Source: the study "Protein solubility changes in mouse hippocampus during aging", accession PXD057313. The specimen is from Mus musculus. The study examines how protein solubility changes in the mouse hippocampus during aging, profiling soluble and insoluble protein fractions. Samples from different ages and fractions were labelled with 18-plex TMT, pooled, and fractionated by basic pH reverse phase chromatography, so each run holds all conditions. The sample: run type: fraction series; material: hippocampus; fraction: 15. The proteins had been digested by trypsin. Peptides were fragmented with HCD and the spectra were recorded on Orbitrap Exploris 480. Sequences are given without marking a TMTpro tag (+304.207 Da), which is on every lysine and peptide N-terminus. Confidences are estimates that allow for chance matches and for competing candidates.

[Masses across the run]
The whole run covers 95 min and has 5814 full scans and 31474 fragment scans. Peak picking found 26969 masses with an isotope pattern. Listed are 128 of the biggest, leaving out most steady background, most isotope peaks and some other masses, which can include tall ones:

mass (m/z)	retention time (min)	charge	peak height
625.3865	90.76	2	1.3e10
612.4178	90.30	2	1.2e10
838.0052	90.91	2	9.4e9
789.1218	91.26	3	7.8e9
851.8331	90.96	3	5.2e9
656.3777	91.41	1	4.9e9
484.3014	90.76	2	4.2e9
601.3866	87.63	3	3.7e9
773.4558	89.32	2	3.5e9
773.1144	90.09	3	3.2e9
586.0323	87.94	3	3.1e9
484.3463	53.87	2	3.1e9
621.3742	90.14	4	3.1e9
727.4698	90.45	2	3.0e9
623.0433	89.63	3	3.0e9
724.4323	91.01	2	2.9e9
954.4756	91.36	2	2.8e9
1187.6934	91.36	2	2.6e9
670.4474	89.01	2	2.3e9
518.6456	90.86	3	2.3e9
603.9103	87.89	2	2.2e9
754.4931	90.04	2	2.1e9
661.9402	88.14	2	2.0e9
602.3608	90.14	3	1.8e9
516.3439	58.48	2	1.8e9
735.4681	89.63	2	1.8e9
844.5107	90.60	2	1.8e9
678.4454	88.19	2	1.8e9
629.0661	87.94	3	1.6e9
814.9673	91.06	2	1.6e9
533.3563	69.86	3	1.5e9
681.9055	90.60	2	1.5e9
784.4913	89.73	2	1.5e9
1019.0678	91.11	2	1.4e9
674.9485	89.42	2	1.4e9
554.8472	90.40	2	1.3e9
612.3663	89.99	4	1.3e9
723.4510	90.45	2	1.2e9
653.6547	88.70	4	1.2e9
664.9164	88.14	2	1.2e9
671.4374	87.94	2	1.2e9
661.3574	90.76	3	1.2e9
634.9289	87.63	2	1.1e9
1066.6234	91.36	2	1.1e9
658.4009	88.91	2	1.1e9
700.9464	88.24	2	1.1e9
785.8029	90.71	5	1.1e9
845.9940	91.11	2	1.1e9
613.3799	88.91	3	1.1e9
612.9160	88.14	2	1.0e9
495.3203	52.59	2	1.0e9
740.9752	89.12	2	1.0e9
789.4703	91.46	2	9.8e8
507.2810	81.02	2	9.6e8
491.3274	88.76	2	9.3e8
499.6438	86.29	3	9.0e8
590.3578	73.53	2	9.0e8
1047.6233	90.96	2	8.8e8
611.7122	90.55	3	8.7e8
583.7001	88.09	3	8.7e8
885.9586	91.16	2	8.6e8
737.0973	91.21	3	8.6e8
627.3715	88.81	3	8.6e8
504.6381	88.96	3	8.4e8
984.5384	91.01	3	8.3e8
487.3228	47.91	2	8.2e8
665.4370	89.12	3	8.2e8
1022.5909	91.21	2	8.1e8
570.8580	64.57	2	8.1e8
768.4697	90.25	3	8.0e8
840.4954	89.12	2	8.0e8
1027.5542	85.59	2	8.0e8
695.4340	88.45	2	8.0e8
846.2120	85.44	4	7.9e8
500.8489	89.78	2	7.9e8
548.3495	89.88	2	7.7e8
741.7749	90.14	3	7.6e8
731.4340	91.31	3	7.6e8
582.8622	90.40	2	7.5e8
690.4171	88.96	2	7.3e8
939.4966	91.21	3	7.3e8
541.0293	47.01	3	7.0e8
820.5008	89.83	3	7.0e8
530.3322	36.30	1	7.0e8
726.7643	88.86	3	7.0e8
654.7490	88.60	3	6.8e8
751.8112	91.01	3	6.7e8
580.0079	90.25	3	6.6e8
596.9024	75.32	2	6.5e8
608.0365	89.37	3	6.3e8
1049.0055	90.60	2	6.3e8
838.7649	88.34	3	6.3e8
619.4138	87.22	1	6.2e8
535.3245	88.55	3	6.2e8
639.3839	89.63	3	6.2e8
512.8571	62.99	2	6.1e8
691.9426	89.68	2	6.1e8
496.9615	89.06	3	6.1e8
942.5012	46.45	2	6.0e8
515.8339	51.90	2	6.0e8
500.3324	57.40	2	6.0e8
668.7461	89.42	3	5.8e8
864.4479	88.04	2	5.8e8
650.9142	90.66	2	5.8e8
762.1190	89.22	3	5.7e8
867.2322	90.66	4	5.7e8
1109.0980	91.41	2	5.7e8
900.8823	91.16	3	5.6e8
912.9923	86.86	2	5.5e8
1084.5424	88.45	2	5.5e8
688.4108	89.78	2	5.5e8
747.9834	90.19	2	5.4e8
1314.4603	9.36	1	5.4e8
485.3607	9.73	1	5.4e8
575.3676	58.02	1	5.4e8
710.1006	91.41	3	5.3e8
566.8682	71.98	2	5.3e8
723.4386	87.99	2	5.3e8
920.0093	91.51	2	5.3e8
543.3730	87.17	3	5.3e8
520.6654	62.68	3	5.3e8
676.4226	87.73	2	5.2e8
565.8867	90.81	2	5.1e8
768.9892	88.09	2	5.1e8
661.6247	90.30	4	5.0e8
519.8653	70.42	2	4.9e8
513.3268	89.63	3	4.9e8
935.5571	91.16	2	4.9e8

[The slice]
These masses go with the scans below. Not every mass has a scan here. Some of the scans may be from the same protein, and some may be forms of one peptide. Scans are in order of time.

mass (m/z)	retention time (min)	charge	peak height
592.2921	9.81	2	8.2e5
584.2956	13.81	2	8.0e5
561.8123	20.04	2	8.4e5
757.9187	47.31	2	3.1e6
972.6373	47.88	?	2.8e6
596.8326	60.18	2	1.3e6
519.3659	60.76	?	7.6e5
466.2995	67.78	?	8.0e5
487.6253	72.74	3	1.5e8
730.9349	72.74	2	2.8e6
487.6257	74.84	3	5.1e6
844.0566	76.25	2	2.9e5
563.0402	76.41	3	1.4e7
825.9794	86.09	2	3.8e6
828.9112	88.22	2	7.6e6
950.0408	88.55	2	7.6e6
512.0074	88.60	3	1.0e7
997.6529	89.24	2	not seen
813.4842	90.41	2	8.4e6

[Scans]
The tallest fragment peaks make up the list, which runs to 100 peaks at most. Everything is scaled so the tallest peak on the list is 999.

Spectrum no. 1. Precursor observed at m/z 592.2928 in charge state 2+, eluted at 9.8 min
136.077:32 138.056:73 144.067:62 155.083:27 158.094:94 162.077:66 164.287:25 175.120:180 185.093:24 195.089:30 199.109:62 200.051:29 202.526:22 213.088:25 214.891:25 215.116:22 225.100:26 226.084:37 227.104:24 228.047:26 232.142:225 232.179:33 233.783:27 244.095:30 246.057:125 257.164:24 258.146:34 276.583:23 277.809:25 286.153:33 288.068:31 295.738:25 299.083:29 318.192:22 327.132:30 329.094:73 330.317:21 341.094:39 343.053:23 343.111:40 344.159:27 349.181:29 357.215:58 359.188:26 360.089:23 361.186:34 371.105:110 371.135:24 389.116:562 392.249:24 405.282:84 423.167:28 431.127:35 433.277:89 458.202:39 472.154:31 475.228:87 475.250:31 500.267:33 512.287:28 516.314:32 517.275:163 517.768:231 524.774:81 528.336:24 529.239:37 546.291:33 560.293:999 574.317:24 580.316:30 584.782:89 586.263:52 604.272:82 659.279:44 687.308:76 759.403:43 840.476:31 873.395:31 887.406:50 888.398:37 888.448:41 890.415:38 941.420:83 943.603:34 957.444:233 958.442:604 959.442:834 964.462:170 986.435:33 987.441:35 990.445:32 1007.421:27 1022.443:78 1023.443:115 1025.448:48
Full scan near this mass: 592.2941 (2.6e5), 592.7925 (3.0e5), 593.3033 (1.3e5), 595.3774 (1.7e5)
Identified fragments:
- 158.094: y(1)-NH3
- 175.120: y(1)
- 215.116: y(2)-NH3
- 232.142: y(2)
- 344.159: y(3)-NH3
- 361.186: y(3)
- 405.282: a(1)
- 433.277: b(1)
- 458.202: y(4)-NH3
- 475.228: y(4)
- 516.314: b(2)-CH4SO
- 560.293: p-CH4SO++
- 580.316: b(2)
- 586.263: y(5)-H2O
- 604.272: y(5)
- 687.308: y(6)-CH4SO
- 759.403: b(4)-CH4SO
- 888.448: b(5)-CH4SO
Plausible peptides:
1. QM(ox)ENEGR [fairly confident, 90%]

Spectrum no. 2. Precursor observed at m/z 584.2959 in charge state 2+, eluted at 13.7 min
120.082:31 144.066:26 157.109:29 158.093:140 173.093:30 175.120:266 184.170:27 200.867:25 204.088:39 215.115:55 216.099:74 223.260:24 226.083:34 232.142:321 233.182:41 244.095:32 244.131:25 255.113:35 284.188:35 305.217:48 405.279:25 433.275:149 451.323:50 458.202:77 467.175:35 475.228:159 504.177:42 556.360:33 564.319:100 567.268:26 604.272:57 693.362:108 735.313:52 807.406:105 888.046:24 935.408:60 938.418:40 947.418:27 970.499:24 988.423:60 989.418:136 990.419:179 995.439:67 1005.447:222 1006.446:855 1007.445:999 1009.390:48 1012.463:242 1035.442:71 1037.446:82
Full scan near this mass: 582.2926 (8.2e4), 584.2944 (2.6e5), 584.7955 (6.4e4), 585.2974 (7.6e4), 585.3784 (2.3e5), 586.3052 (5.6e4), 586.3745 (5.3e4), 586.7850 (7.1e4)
Relative to scan 1, the neutral mass is about 15.99 Da lighter. The peaks in common include scan 1's b(1), y(1), y(2), y(4) and y(5). Shifted by that mass: scan 1's b(2) to 564.319.
Identified fragments:
- 157.109: y(1)-H2O
- 158.093: y(1)-NH3
- 175.120: y(1)
- 215.115: y(2)-NH3
- 232.142: y(2)
- 305.217: cleaved tag
- 405.279: a(1)
- 433.275: b(1)
- 458.202: y(4)-NH3
- 475.228: y(4)
- 504.177: int MENE
- 564.319: b(2)
- 604.272: y(5)
- 693.362: b(3)
- 735.313: y(6)
- 807.406: b(4)
Plausible peptides:
1. QMENEGR [confident, 99%]

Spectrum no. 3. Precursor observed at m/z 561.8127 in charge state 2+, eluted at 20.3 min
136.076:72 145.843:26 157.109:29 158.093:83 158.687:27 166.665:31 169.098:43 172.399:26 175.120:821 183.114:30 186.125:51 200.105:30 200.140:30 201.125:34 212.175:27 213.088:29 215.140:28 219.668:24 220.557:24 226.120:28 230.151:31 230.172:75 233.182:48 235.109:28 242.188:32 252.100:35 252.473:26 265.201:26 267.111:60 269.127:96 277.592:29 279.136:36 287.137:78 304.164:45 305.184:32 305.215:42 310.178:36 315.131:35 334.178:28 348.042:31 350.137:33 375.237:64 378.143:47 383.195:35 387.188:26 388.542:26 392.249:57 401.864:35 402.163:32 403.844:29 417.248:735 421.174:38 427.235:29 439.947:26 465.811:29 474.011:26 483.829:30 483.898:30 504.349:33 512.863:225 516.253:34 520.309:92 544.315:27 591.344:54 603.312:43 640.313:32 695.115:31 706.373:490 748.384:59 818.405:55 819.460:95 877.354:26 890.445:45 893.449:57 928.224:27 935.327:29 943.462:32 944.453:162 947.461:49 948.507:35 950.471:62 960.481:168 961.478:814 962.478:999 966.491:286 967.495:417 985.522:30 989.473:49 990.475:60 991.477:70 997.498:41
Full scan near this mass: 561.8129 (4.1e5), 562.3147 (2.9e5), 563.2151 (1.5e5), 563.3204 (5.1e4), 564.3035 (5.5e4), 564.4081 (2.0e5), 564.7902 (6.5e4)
Identified fragments:
- 157.109: y(1)-H2O
- 158.093: y(1)-NH3
- 175.120: y(1)
- 287.137: y(2)-NH3
- 304.164: y(2)
- 305.215: cleaved tag
- 315.131: int QAD
- 392.249: b(1)
- 417.248: y(3)
- 520.309: b(2)
- 591.344: b(3)
- 603.312: y(5)
- 706.373: b(4)
- 819.460: b(5)
- 948.507: b(6)
Plausible peptides:
1. SQADIER [fairly confident, 95%]

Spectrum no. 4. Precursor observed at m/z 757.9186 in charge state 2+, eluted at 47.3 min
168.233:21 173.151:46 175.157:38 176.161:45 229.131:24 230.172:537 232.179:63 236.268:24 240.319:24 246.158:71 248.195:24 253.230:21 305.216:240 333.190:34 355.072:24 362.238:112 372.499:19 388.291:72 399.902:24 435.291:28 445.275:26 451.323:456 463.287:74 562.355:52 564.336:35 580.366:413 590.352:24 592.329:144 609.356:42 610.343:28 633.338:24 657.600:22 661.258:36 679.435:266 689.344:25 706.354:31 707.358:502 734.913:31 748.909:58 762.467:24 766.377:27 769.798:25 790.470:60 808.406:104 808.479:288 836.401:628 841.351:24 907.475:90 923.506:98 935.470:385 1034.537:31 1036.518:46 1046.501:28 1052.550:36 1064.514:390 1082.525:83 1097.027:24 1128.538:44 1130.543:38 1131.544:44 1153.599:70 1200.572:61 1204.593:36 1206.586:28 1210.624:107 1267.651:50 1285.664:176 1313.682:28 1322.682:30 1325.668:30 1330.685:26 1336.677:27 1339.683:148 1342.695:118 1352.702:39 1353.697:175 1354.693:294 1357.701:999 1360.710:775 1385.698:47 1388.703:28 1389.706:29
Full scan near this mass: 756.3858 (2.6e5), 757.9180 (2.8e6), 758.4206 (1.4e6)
Identified fragments:
- 305.216: cleaved tag
- 362.238: b(1)
- 435.291: a(2)
- 445.275: b(2)-H2O
- 451.323: y(1)
- 463.287: b(2)
- 562.355: y(2)-H2O
- 564.336: a(3)
- 580.366: y(2)
- 592.329: b(3)
- 679.435: y(3)
- 689.344: b(4)-H2O
- 707.358: b(4)
- 748.909: p-H2O++
- 790.470: y(4)-H2O
- 808.406: a(5)
- 808.479: y(4)
- 836.401: b(5)
- 907.475: a(6)
- 923.506: y(5)
- 935.470: b(6)
- 1034.537: y(6)-H2O
- 1036.518: a(7)
- 1046.501: b(7)-H2O
- 1052.550: y(6)
- 1064.514: b(7)
- 1153.599: y(7)
Plausible peptides:
1. GTEDEVEK [confident, 99%]

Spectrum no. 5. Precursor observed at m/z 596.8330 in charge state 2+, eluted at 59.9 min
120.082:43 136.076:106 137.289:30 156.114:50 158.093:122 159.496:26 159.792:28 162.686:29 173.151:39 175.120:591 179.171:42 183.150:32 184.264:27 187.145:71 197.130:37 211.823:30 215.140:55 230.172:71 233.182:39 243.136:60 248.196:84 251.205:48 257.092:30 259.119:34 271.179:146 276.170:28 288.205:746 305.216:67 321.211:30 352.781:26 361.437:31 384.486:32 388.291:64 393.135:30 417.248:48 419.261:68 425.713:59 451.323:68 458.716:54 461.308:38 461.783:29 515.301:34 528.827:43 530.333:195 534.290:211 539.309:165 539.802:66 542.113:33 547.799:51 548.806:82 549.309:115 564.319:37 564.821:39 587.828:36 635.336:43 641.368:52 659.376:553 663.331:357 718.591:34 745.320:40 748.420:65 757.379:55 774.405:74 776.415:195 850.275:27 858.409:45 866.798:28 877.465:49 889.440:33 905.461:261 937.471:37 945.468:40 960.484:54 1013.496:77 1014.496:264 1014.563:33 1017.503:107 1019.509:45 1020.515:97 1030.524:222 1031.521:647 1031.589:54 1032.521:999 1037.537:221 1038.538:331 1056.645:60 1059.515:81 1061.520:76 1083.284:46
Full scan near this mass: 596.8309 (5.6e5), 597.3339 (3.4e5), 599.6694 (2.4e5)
Identified fragments:
- 158.093: y(1)-NH3
- 175.120: y(1)
- 271.179: y(2)-NH3
- 288.205: y(2)
- 305.216: cleaved tag
- 417.248: y(3)
- 419.261: b(1)
- 530.333: y(4)
- 534.290: b(2)
- 587.828: p-H2O++
- 635.336: a(3)
- 641.368: y(5)-H2O
- 659.376: y(5)
- 663.331: b(3)
- 748.420: a(4)
- 757.379: y(6)-NH3
- 774.405: y(6)
- 776.415: b(4)
- 877.465: a(5)
- 905.461: b(5)
Plausible peptides:
1. NDELELR [confident, 99%]

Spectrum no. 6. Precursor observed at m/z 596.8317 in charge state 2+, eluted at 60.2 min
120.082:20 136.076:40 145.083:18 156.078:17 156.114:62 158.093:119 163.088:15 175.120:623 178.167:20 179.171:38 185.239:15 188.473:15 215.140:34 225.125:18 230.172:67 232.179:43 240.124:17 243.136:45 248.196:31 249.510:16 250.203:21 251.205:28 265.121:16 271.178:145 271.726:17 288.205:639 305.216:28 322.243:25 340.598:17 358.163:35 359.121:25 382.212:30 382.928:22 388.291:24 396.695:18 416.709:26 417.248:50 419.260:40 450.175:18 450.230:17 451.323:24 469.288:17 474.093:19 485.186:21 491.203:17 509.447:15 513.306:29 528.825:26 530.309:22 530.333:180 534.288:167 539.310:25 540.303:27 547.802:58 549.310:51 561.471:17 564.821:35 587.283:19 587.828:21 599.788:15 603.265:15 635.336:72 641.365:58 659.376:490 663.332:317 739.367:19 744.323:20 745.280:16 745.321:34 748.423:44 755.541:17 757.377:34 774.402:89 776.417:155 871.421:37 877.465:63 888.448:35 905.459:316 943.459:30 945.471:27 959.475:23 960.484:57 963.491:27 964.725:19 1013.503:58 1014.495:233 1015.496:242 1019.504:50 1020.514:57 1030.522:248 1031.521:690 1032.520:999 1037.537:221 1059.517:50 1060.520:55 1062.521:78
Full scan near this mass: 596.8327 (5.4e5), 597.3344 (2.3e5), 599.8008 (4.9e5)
Same precursor as scan 5 and at about the same time. Recurring here: scan 5's b(4), b(5), y(1), y(2), y(3), y(4), y(5) and y(6).
Identified fragments:
- 158.093: y(1)-NH3
- 175.120: y(1)
- 215.140: int EL-CO
- 225.125: int EL-H2O
- 243.136: int EL
- 271.178: y(2)-NH3
- 288.205: y(2)
- 305.216: cleaved tag
- 358.163: int DEL
- 417.248: y(3)
- 419.260: b(1)
- 513.306: y(4)-NH3
- 530.333: y(4)
- 534.288: b(2)
- 587.828: p-H2O++
- 635.336: a(3)
- 641.365: y(5)-H2O
- 659.376: y(5)
- 663.332: b(3)
- 748.423: a(4)
- 757.377: y(6)-NH3
- 774.402: y(6)
- 776.417: b(4)
- 877.465: a(5)
- 905.459: b(5)
Plausible peptides:
1. NDELELR [confident, 99%]

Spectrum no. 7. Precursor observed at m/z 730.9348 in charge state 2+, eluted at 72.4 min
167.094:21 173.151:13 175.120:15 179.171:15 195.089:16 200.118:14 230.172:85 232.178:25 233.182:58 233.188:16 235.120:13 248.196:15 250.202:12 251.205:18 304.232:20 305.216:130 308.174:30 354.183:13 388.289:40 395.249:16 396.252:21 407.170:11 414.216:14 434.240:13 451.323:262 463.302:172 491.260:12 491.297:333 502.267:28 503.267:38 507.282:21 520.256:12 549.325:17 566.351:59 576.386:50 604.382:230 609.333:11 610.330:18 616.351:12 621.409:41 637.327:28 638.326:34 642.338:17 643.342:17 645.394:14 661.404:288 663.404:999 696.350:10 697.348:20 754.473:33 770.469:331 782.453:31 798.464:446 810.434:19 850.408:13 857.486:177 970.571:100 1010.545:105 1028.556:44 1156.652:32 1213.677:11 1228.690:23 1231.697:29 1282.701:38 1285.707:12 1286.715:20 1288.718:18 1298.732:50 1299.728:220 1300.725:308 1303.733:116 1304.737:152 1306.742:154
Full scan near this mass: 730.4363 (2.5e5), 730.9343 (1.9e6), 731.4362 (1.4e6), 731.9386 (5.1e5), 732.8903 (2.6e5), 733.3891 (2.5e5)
Identified fragments:
- 167.094: int GH-CO
- 195.089: int GH
- 235.120: int HP
- 305.216: cleaved tag
- 308.174: int LGH
- 407.170: int GHPD
- 451.323: y(1)
- 463.302: a(1)
- 491.297: b(1)
- 549.325: y(2)-NH3
- 566.351: y(2)
- 576.386: a(2)
- 604.382: b(2)
- 645.394: y(3)-H2O
- 661.404: b(3)
- 663.404: y(3)
- 770.469: a(4)
- 782.453: y(4)-H2O
- 798.464: b(4)
- 857.486: y(5)
- 970.571: y(6)
- 1010.545: b(6)
Plausible peptides:
1. WLGHPDK [confident, 99%]

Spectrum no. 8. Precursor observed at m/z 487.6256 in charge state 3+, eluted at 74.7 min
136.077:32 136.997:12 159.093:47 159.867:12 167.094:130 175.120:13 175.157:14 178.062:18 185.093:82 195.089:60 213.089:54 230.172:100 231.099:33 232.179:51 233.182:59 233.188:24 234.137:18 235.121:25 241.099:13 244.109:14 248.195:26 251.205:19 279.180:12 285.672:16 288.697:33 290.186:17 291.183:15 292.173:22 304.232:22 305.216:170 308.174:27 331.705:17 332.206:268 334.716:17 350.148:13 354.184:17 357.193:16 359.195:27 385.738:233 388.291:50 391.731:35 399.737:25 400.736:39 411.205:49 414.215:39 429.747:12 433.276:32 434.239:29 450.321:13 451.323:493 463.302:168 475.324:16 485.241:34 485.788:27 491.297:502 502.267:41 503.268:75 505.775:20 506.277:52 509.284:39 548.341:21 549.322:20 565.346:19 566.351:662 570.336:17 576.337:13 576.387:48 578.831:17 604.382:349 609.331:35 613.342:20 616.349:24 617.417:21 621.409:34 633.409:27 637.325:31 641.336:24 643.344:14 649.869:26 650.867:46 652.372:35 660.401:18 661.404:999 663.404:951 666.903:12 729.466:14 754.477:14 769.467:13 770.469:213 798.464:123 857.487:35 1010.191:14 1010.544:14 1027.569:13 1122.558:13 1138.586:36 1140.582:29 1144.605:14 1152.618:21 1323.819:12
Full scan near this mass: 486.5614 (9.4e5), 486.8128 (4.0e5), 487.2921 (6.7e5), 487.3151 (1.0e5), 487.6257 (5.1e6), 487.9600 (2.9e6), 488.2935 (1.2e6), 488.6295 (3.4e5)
Same neutral mass as scan 7, in a different charge state, but 2 min later. Shared peaks include that scan's b(2), b(3), b(4), b(6), y(1), y(2), y(3) and y(5).
Identified fragments:
- 159.093: W immonium
- 167.094: int GH-CO
- 185.093: int PD-CO
- 195.089: int GH
- 213.089: int PD
- 235.121: int HP
- 305.216: cleaved tag
- 308.174: int LGH
- 332.206: y(3)++
- 350.148: int HPD
- 391.731: y(4)-H2O++
- 399.737: b(4)++
- 400.736: y(4)++
- 451.323: y(1)
- 463.302: a(1)
- 485.788: y(6)++
- 491.297: b(1)
- 505.775: b(6)++
- 548.341: y(2)-H2O
- 549.322: y(2)-NH3
- 566.351: y(2)
- 576.387: a(2)
- 604.382: b(2)
- 633.409: a(3)
- 661.404: b(3)
- 663.404: y(3)
- 770.469: a(4)
- 798.464: b(4)
- 857.487: y(5)
- 1010.544: b(6)
Plausible peptides:
1. WLGHPDK [confident, 99%]

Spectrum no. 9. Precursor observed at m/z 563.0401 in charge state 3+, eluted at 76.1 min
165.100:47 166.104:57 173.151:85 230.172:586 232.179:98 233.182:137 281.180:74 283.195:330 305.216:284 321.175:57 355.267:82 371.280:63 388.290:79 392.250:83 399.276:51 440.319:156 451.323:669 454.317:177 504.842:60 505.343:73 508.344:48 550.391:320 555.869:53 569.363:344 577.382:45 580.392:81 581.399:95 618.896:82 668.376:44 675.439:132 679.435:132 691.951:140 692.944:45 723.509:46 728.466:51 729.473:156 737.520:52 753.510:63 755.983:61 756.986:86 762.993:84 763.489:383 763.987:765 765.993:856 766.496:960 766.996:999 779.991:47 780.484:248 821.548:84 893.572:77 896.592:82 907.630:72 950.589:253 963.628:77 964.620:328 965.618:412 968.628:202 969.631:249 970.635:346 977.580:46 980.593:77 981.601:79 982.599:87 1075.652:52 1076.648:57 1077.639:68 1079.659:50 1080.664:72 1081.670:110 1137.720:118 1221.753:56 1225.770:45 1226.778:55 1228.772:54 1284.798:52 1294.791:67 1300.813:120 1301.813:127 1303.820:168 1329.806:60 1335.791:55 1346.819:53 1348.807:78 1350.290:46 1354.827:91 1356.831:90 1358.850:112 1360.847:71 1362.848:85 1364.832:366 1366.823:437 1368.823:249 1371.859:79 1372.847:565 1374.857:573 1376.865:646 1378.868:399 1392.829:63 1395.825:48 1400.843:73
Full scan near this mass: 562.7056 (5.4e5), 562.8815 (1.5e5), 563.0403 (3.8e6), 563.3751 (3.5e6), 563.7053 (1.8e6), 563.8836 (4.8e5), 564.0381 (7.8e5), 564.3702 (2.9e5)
Identified fragments:
- 305.216: cleaved tag
- 451.323: y(1)
- 454.317: b(3)++
- 504.842: b(4)++
- 505.343: b(4)++ 13C
- 550.391: y(2)
- 569.363: b(5)++
- 618.896: b(6)++
- 679.435: y(3)
- 737.520: b(1)
- 780.484: y(4)
- 893.572: y(5)
- 907.630: b(3)
- 950.589: y(6)
- 1137.720: b(5)
Plausible peptides:
1. KGLTEVK [fairly confident, 90%]

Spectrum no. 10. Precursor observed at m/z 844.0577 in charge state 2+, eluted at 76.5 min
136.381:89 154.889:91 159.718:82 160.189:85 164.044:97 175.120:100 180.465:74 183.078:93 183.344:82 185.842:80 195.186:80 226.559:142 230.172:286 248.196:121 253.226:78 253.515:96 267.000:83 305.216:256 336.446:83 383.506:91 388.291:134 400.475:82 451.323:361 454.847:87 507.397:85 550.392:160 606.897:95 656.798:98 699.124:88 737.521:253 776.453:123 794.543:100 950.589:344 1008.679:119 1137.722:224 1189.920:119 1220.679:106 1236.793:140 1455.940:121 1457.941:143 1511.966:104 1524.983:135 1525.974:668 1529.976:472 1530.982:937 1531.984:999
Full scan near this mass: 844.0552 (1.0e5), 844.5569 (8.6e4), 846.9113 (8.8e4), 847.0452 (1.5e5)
Same neutral mass as scan 9, in a different charge state and at about the same time. Shared peaks include that scan's b(1), b(5), y(1), y(2) and y(6).
Identified fragments:
- 305.216: cleaved tag
- 451.323: y(1)
- 550.392: y(2)
- 737.521: b(1)
- 794.543: b(2)
- 950.589: y(6)
- 1008.679: b(4)
- 1137.722: b(5)
- 1236.793: b(6)
Plausible peptides:
1. KGLTEVK [fairly confident, 95%]

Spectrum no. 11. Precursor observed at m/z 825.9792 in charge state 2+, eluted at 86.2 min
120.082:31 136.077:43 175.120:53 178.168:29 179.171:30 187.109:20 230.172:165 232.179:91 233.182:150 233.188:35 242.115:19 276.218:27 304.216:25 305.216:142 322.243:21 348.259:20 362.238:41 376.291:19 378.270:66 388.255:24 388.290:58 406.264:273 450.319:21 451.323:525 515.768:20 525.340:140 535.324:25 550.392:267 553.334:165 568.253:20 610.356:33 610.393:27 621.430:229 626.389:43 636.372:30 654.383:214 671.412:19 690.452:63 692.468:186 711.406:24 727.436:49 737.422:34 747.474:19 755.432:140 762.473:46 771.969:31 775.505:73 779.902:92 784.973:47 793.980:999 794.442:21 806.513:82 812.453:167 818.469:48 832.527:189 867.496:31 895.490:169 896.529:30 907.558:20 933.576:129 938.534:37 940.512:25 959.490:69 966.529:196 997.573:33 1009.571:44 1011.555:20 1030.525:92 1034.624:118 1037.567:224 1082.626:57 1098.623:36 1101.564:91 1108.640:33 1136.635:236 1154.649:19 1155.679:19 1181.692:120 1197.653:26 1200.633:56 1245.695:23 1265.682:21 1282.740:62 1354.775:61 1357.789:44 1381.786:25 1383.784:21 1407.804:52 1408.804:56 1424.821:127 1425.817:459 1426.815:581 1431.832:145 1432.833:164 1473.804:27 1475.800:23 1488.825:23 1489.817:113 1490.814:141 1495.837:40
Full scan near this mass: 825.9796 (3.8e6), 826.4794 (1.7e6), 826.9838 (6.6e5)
Identified fragments:
- 120.082: F immonium
- 305.216: cleaved tag
- 378.270: a(1)
- 406.264: b(1)
- 451.323: y(1)
- 525.340: a(2)
- 535.324: b(2)-H2O
- 550.392: y(2)
- 553.334: b(2)
- 621.430: y(3)
- 626.389: a(3)
- 636.372: b(3)-H2O
- 654.383: b(3)
- 692.468: y(4)
- 727.436: a(4)
- 737.422: b(4)-H2O
- 755.432: b(4)
- 775.505: y(5)-CH4SO
- 793.980: p-CH4SO++
- 794.442: b(5)-H2O
- 812.453: b(5)
- 832.527: y(6)-CH4SO
- 895.490: b(6)-CH4SO
- 896.529: y(6)
- 933.576: y(7)-CH4SO
- 959.490: b(6)
- 966.529: b(7)-CH4SO
- 997.573: y(7)
- 1030.525: b(7)
- 1034.624: y(8)-CH4SO
- 1037.567: b(8)-CH4SO
- 1098.623: y(8)
- 1101.564: b(8)
- 1136.635: b(9)-CH4SO
- 1181.692: y(9)-CH4SO
- 1200.633: b(9)
- 1245.695: y(9)
Plausible peptides:
1. TFTTGM(ox)AAVK [confident, 99%]

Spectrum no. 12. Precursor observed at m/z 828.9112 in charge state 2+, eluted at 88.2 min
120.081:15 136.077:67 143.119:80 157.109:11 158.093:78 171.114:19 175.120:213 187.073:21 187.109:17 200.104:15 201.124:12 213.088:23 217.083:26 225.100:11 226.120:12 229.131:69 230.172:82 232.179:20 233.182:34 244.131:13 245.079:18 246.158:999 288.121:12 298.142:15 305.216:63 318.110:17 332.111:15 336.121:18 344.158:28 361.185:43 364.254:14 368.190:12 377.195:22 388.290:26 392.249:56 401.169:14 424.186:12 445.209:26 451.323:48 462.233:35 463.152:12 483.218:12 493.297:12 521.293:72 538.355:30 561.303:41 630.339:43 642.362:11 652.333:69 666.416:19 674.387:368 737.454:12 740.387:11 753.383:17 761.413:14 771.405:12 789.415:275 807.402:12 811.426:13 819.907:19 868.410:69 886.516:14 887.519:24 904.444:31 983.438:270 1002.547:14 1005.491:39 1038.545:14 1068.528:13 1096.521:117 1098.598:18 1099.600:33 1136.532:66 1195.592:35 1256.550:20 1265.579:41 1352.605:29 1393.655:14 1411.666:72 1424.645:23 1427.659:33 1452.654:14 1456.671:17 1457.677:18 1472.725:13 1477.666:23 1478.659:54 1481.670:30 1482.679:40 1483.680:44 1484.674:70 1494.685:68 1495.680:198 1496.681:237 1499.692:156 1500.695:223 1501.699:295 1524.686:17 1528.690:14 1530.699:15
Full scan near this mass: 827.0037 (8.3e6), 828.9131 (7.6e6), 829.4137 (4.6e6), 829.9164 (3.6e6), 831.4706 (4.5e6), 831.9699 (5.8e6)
Identified fragments:
- 157.109: y(1)-H2O
- 158.093: y(1)-NH3
- 175.120: y(1)
- 187.073: int DA
- 201.124: int VT
- 217.083: int TD
- 229.131: y(2)-NH3
- 246.158: y(2)
- 288.121: int TDA
- 305.216: cleaved tag
- 332.111: int TDD
- 344.158: y(3)-NH3
- 361.185: y(3)
- 364.254: a(1)
- 392.249: b(1)
- 445.209: y(4)-NH3
- 462.233: y(4)
- 463.152: int MTDD
- 493.297: a(2)
- 521.293: b(2)
- 561.303: y(5)
- 652.333: b(3)
- 674.387: y(6)
- 753.383: b(4)
- 771.405: y(7)-H2O
- 789.415: y(7)
- 819.907: p-H2O++
- 868.410: b(5)
- 904.444: y(8)
- 983.438: b(6)
- 1005.491: y(9)
- 1068.528: a(7)
- 1096.521: b(7)
- 1136.532: y(10)
- 1195.592: b(8)
- 1265.579: y(11)
- 1393.655: b(10)-H2O
- 1411.666: b(10)
Plausible peptides:
1. SEMTDDLVTDAR [confident, 99%]

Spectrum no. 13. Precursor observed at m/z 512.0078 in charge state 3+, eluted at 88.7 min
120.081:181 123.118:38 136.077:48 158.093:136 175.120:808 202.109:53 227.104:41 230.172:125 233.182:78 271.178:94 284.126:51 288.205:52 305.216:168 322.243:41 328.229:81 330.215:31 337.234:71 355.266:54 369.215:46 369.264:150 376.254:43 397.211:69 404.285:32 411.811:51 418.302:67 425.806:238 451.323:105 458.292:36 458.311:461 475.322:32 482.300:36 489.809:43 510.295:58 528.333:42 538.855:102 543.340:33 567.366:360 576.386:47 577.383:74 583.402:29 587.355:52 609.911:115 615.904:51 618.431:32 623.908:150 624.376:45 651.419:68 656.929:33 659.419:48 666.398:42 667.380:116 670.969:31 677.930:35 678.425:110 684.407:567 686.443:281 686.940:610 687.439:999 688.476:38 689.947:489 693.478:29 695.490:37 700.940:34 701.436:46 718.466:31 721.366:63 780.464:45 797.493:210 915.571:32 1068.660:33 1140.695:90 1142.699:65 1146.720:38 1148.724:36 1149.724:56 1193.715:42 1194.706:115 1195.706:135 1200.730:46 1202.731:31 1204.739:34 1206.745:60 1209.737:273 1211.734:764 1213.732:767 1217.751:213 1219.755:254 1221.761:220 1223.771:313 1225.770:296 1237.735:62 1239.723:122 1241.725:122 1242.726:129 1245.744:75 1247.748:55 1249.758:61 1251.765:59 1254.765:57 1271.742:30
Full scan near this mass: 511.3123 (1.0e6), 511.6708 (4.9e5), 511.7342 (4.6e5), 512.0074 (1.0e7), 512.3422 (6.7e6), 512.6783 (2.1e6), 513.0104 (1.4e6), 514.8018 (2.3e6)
Identified fragments:
- 158.093: y(1)-NH3
- 175.120: y(1)
- 271.178: y(2)-NH3
- 284.126: int PEG
- 288.205: y(2)
- 305.216: cleaved tag
- 369.264: b(1)++
- 397.211: int IPEG
- 425.806: b(2)++
- 458.311: y(4)
- 510.295: int PEGLL
- 538.855: b(4)++
- 567.366: b(5)++
- 587.355: y(5)
- 623.908: b(6)++
- 666.398: y(6)-H2O
- 667.380: y(6)-NH3
- 684.407: y(6)
- 780.464: y(7)-NH3
- 797.493: y(7)
Plausible peptides:
1. KIPEGLLR [confident, 98%]

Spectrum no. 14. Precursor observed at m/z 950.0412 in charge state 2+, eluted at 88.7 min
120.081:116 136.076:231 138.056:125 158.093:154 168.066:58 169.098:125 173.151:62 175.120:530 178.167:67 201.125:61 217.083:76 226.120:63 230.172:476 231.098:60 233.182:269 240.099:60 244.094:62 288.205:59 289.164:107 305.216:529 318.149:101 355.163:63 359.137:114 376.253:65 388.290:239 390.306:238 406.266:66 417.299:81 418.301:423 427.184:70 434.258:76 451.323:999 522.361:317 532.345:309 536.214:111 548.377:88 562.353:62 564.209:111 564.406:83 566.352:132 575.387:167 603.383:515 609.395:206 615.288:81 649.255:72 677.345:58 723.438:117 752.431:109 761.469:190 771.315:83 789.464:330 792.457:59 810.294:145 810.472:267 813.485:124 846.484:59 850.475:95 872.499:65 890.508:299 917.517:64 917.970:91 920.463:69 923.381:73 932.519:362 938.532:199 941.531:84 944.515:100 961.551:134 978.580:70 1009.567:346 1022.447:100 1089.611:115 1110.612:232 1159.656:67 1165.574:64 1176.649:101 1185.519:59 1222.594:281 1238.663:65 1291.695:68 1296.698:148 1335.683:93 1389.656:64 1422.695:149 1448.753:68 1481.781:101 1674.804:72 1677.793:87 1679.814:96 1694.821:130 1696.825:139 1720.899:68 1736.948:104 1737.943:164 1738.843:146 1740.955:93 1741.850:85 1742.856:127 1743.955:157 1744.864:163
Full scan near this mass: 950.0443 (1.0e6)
Identified fragments:
- 305.216: cleaved tag
- 390.306: a(1)
- 418.301: b(1)
- 451.323: y(1)
- 522.361: y(2)
- 532.345: b(2)
- 575.387: a(3)
- 603.383: b(3)
- 609.395: y(3)
- 723.438: y(4)
- 761.469: a(4)
- 789.464: b(4)
- 792.457: y(5)-H2O
- 810.472: y(5)
- 872.499: b(5)-H2O
- 890.508: b(5)
- 938.532: y(6)
- 941.531: p-NH3++
- 944.515: b(6)-NH3
- 961.551: b(6)
- 1009.567: y(7)
- 1089.611: b(7)
- 1110.612: y(8)
- 1176.649: b(8)
- 1296.698: y(9)
- 1448.753: b(11)
- 1481.781: y(11)
Plausible peptides:
1. INAWTAQSNSAK [confident, 99%]

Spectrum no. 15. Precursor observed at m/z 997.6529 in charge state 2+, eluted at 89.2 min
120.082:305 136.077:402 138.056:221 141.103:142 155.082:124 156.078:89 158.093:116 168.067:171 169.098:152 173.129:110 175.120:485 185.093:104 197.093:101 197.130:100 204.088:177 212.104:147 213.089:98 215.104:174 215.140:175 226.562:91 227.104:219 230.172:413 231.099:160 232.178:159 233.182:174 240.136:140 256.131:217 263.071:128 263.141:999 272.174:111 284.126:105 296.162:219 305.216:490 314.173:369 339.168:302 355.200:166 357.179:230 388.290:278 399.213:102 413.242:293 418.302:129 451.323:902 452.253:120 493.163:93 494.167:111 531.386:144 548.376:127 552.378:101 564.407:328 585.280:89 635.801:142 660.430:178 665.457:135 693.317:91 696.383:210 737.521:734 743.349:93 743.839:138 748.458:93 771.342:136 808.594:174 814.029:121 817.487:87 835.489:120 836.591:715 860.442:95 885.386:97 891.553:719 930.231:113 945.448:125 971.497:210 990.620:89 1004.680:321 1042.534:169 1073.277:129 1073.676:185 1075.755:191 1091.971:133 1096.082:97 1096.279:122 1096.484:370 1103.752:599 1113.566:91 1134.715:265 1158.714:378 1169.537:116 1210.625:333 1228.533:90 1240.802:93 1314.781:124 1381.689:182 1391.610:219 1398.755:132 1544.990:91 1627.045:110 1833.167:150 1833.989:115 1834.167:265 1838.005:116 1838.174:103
Identified fragments:
- 305.216: cleaved tag
- 451.323: y(1)
- 552.378: b(5)++
- 564.407: y(2)
- 665.457: y(3)
- 737.521: b(1)
- 808.594: a(2)
- 836.591: b(2)
- 891.553: y(5)
- 990.620: y(6)
- 1004.680: b(4)
- 1075.755: a(5)
- 1103.752: b(5)
- 1158.714: y(8)
Plausible peptides:
1. KVPAVPETLK [confident, 99%]

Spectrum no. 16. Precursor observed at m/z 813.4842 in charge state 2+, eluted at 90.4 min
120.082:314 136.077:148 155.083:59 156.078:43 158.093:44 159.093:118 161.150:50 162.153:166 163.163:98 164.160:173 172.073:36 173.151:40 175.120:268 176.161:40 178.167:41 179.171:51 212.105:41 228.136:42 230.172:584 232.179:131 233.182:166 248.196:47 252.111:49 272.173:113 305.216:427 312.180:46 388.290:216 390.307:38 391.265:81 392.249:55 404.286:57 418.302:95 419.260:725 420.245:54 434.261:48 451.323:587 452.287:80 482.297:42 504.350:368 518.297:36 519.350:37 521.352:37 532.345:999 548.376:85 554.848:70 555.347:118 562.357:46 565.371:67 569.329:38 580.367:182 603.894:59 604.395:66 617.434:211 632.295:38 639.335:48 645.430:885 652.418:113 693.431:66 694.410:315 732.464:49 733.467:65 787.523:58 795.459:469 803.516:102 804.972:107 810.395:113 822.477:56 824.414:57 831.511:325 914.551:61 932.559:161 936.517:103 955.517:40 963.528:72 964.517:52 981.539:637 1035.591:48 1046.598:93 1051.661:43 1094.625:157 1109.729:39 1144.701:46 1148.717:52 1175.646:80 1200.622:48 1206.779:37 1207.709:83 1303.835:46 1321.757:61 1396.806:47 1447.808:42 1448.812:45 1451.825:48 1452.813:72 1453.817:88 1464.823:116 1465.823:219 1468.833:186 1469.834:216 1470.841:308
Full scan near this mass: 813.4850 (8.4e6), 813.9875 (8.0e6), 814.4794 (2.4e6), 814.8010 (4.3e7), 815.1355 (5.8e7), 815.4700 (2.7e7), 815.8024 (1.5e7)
Identified fragments:
- 159.093: W immonium
- 305.216: cleaved tag
- 391.265: a(1)
- 419.260: b(1)
- 451.323: y(1)
- 504.350: a(2)
- 532.345: b(2)
- 562.357: y(2)-H2O
- 580.367: y(2)
- 617.434: a(3)
- 645.430: b(3)
- 694.410: y(3)
- 795.459: y(4)
- 803.516: a(4)
- 804.972: p-NH3++
- 831.511: b(4)
- 914.551: b(5)-H2O
- 932.559: b(5)
- 963.528: y(5)-H2O
- 964.517: y(5)-NH3
- 981.539: y(5)
- 1046.598: b(6)
- 1094.625: y(6)
- 1175.646: b(7)
- 1207.709: y(7)
Plausible peptides:
1. NLIWTNEK [confident, 99%]

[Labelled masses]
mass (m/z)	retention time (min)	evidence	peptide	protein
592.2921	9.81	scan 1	QM(ox)ENEGR	Sphkap
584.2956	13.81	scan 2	QMENEGR	Sphkap
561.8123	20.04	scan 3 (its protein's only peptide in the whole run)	SQADIER	Osbpl3 (rests on one peptide)
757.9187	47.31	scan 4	GTEDEVEK	a variant or close relative of Tpm1
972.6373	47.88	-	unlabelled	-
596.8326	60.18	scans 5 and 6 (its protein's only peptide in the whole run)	NDELELR	Sh3rf3 (rests on one peptide)
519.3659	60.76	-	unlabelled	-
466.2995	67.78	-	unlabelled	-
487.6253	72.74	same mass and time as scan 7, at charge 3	WLGHPDK	Plp1
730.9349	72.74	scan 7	WLGHPDK	Plp1
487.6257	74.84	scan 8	WLGHPDK	Plp1
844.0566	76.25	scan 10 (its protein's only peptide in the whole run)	KGLTEVK	Acat2 (rests on one peptide)
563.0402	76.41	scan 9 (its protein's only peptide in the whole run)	KGLTEVK	Acat2 (rests on one peptide)
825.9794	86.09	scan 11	TFTTGM(ox)AAVK	Myo18a
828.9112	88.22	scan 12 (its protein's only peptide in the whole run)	SEMTDDLVTDAR	Gfer (rests on one peptide)
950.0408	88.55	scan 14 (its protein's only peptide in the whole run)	INAWTAQSNSAK	Mfge8 (rests on one peptide)
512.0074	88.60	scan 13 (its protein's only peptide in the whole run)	KIPEGLLR	Lurap1 (rests on one peptide)
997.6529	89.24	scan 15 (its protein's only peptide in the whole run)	KVPAVPETLK	Rpl7 (rests on one peptide)
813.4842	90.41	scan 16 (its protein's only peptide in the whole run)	NLIWTNEK	Syt12 (rests on one peptide)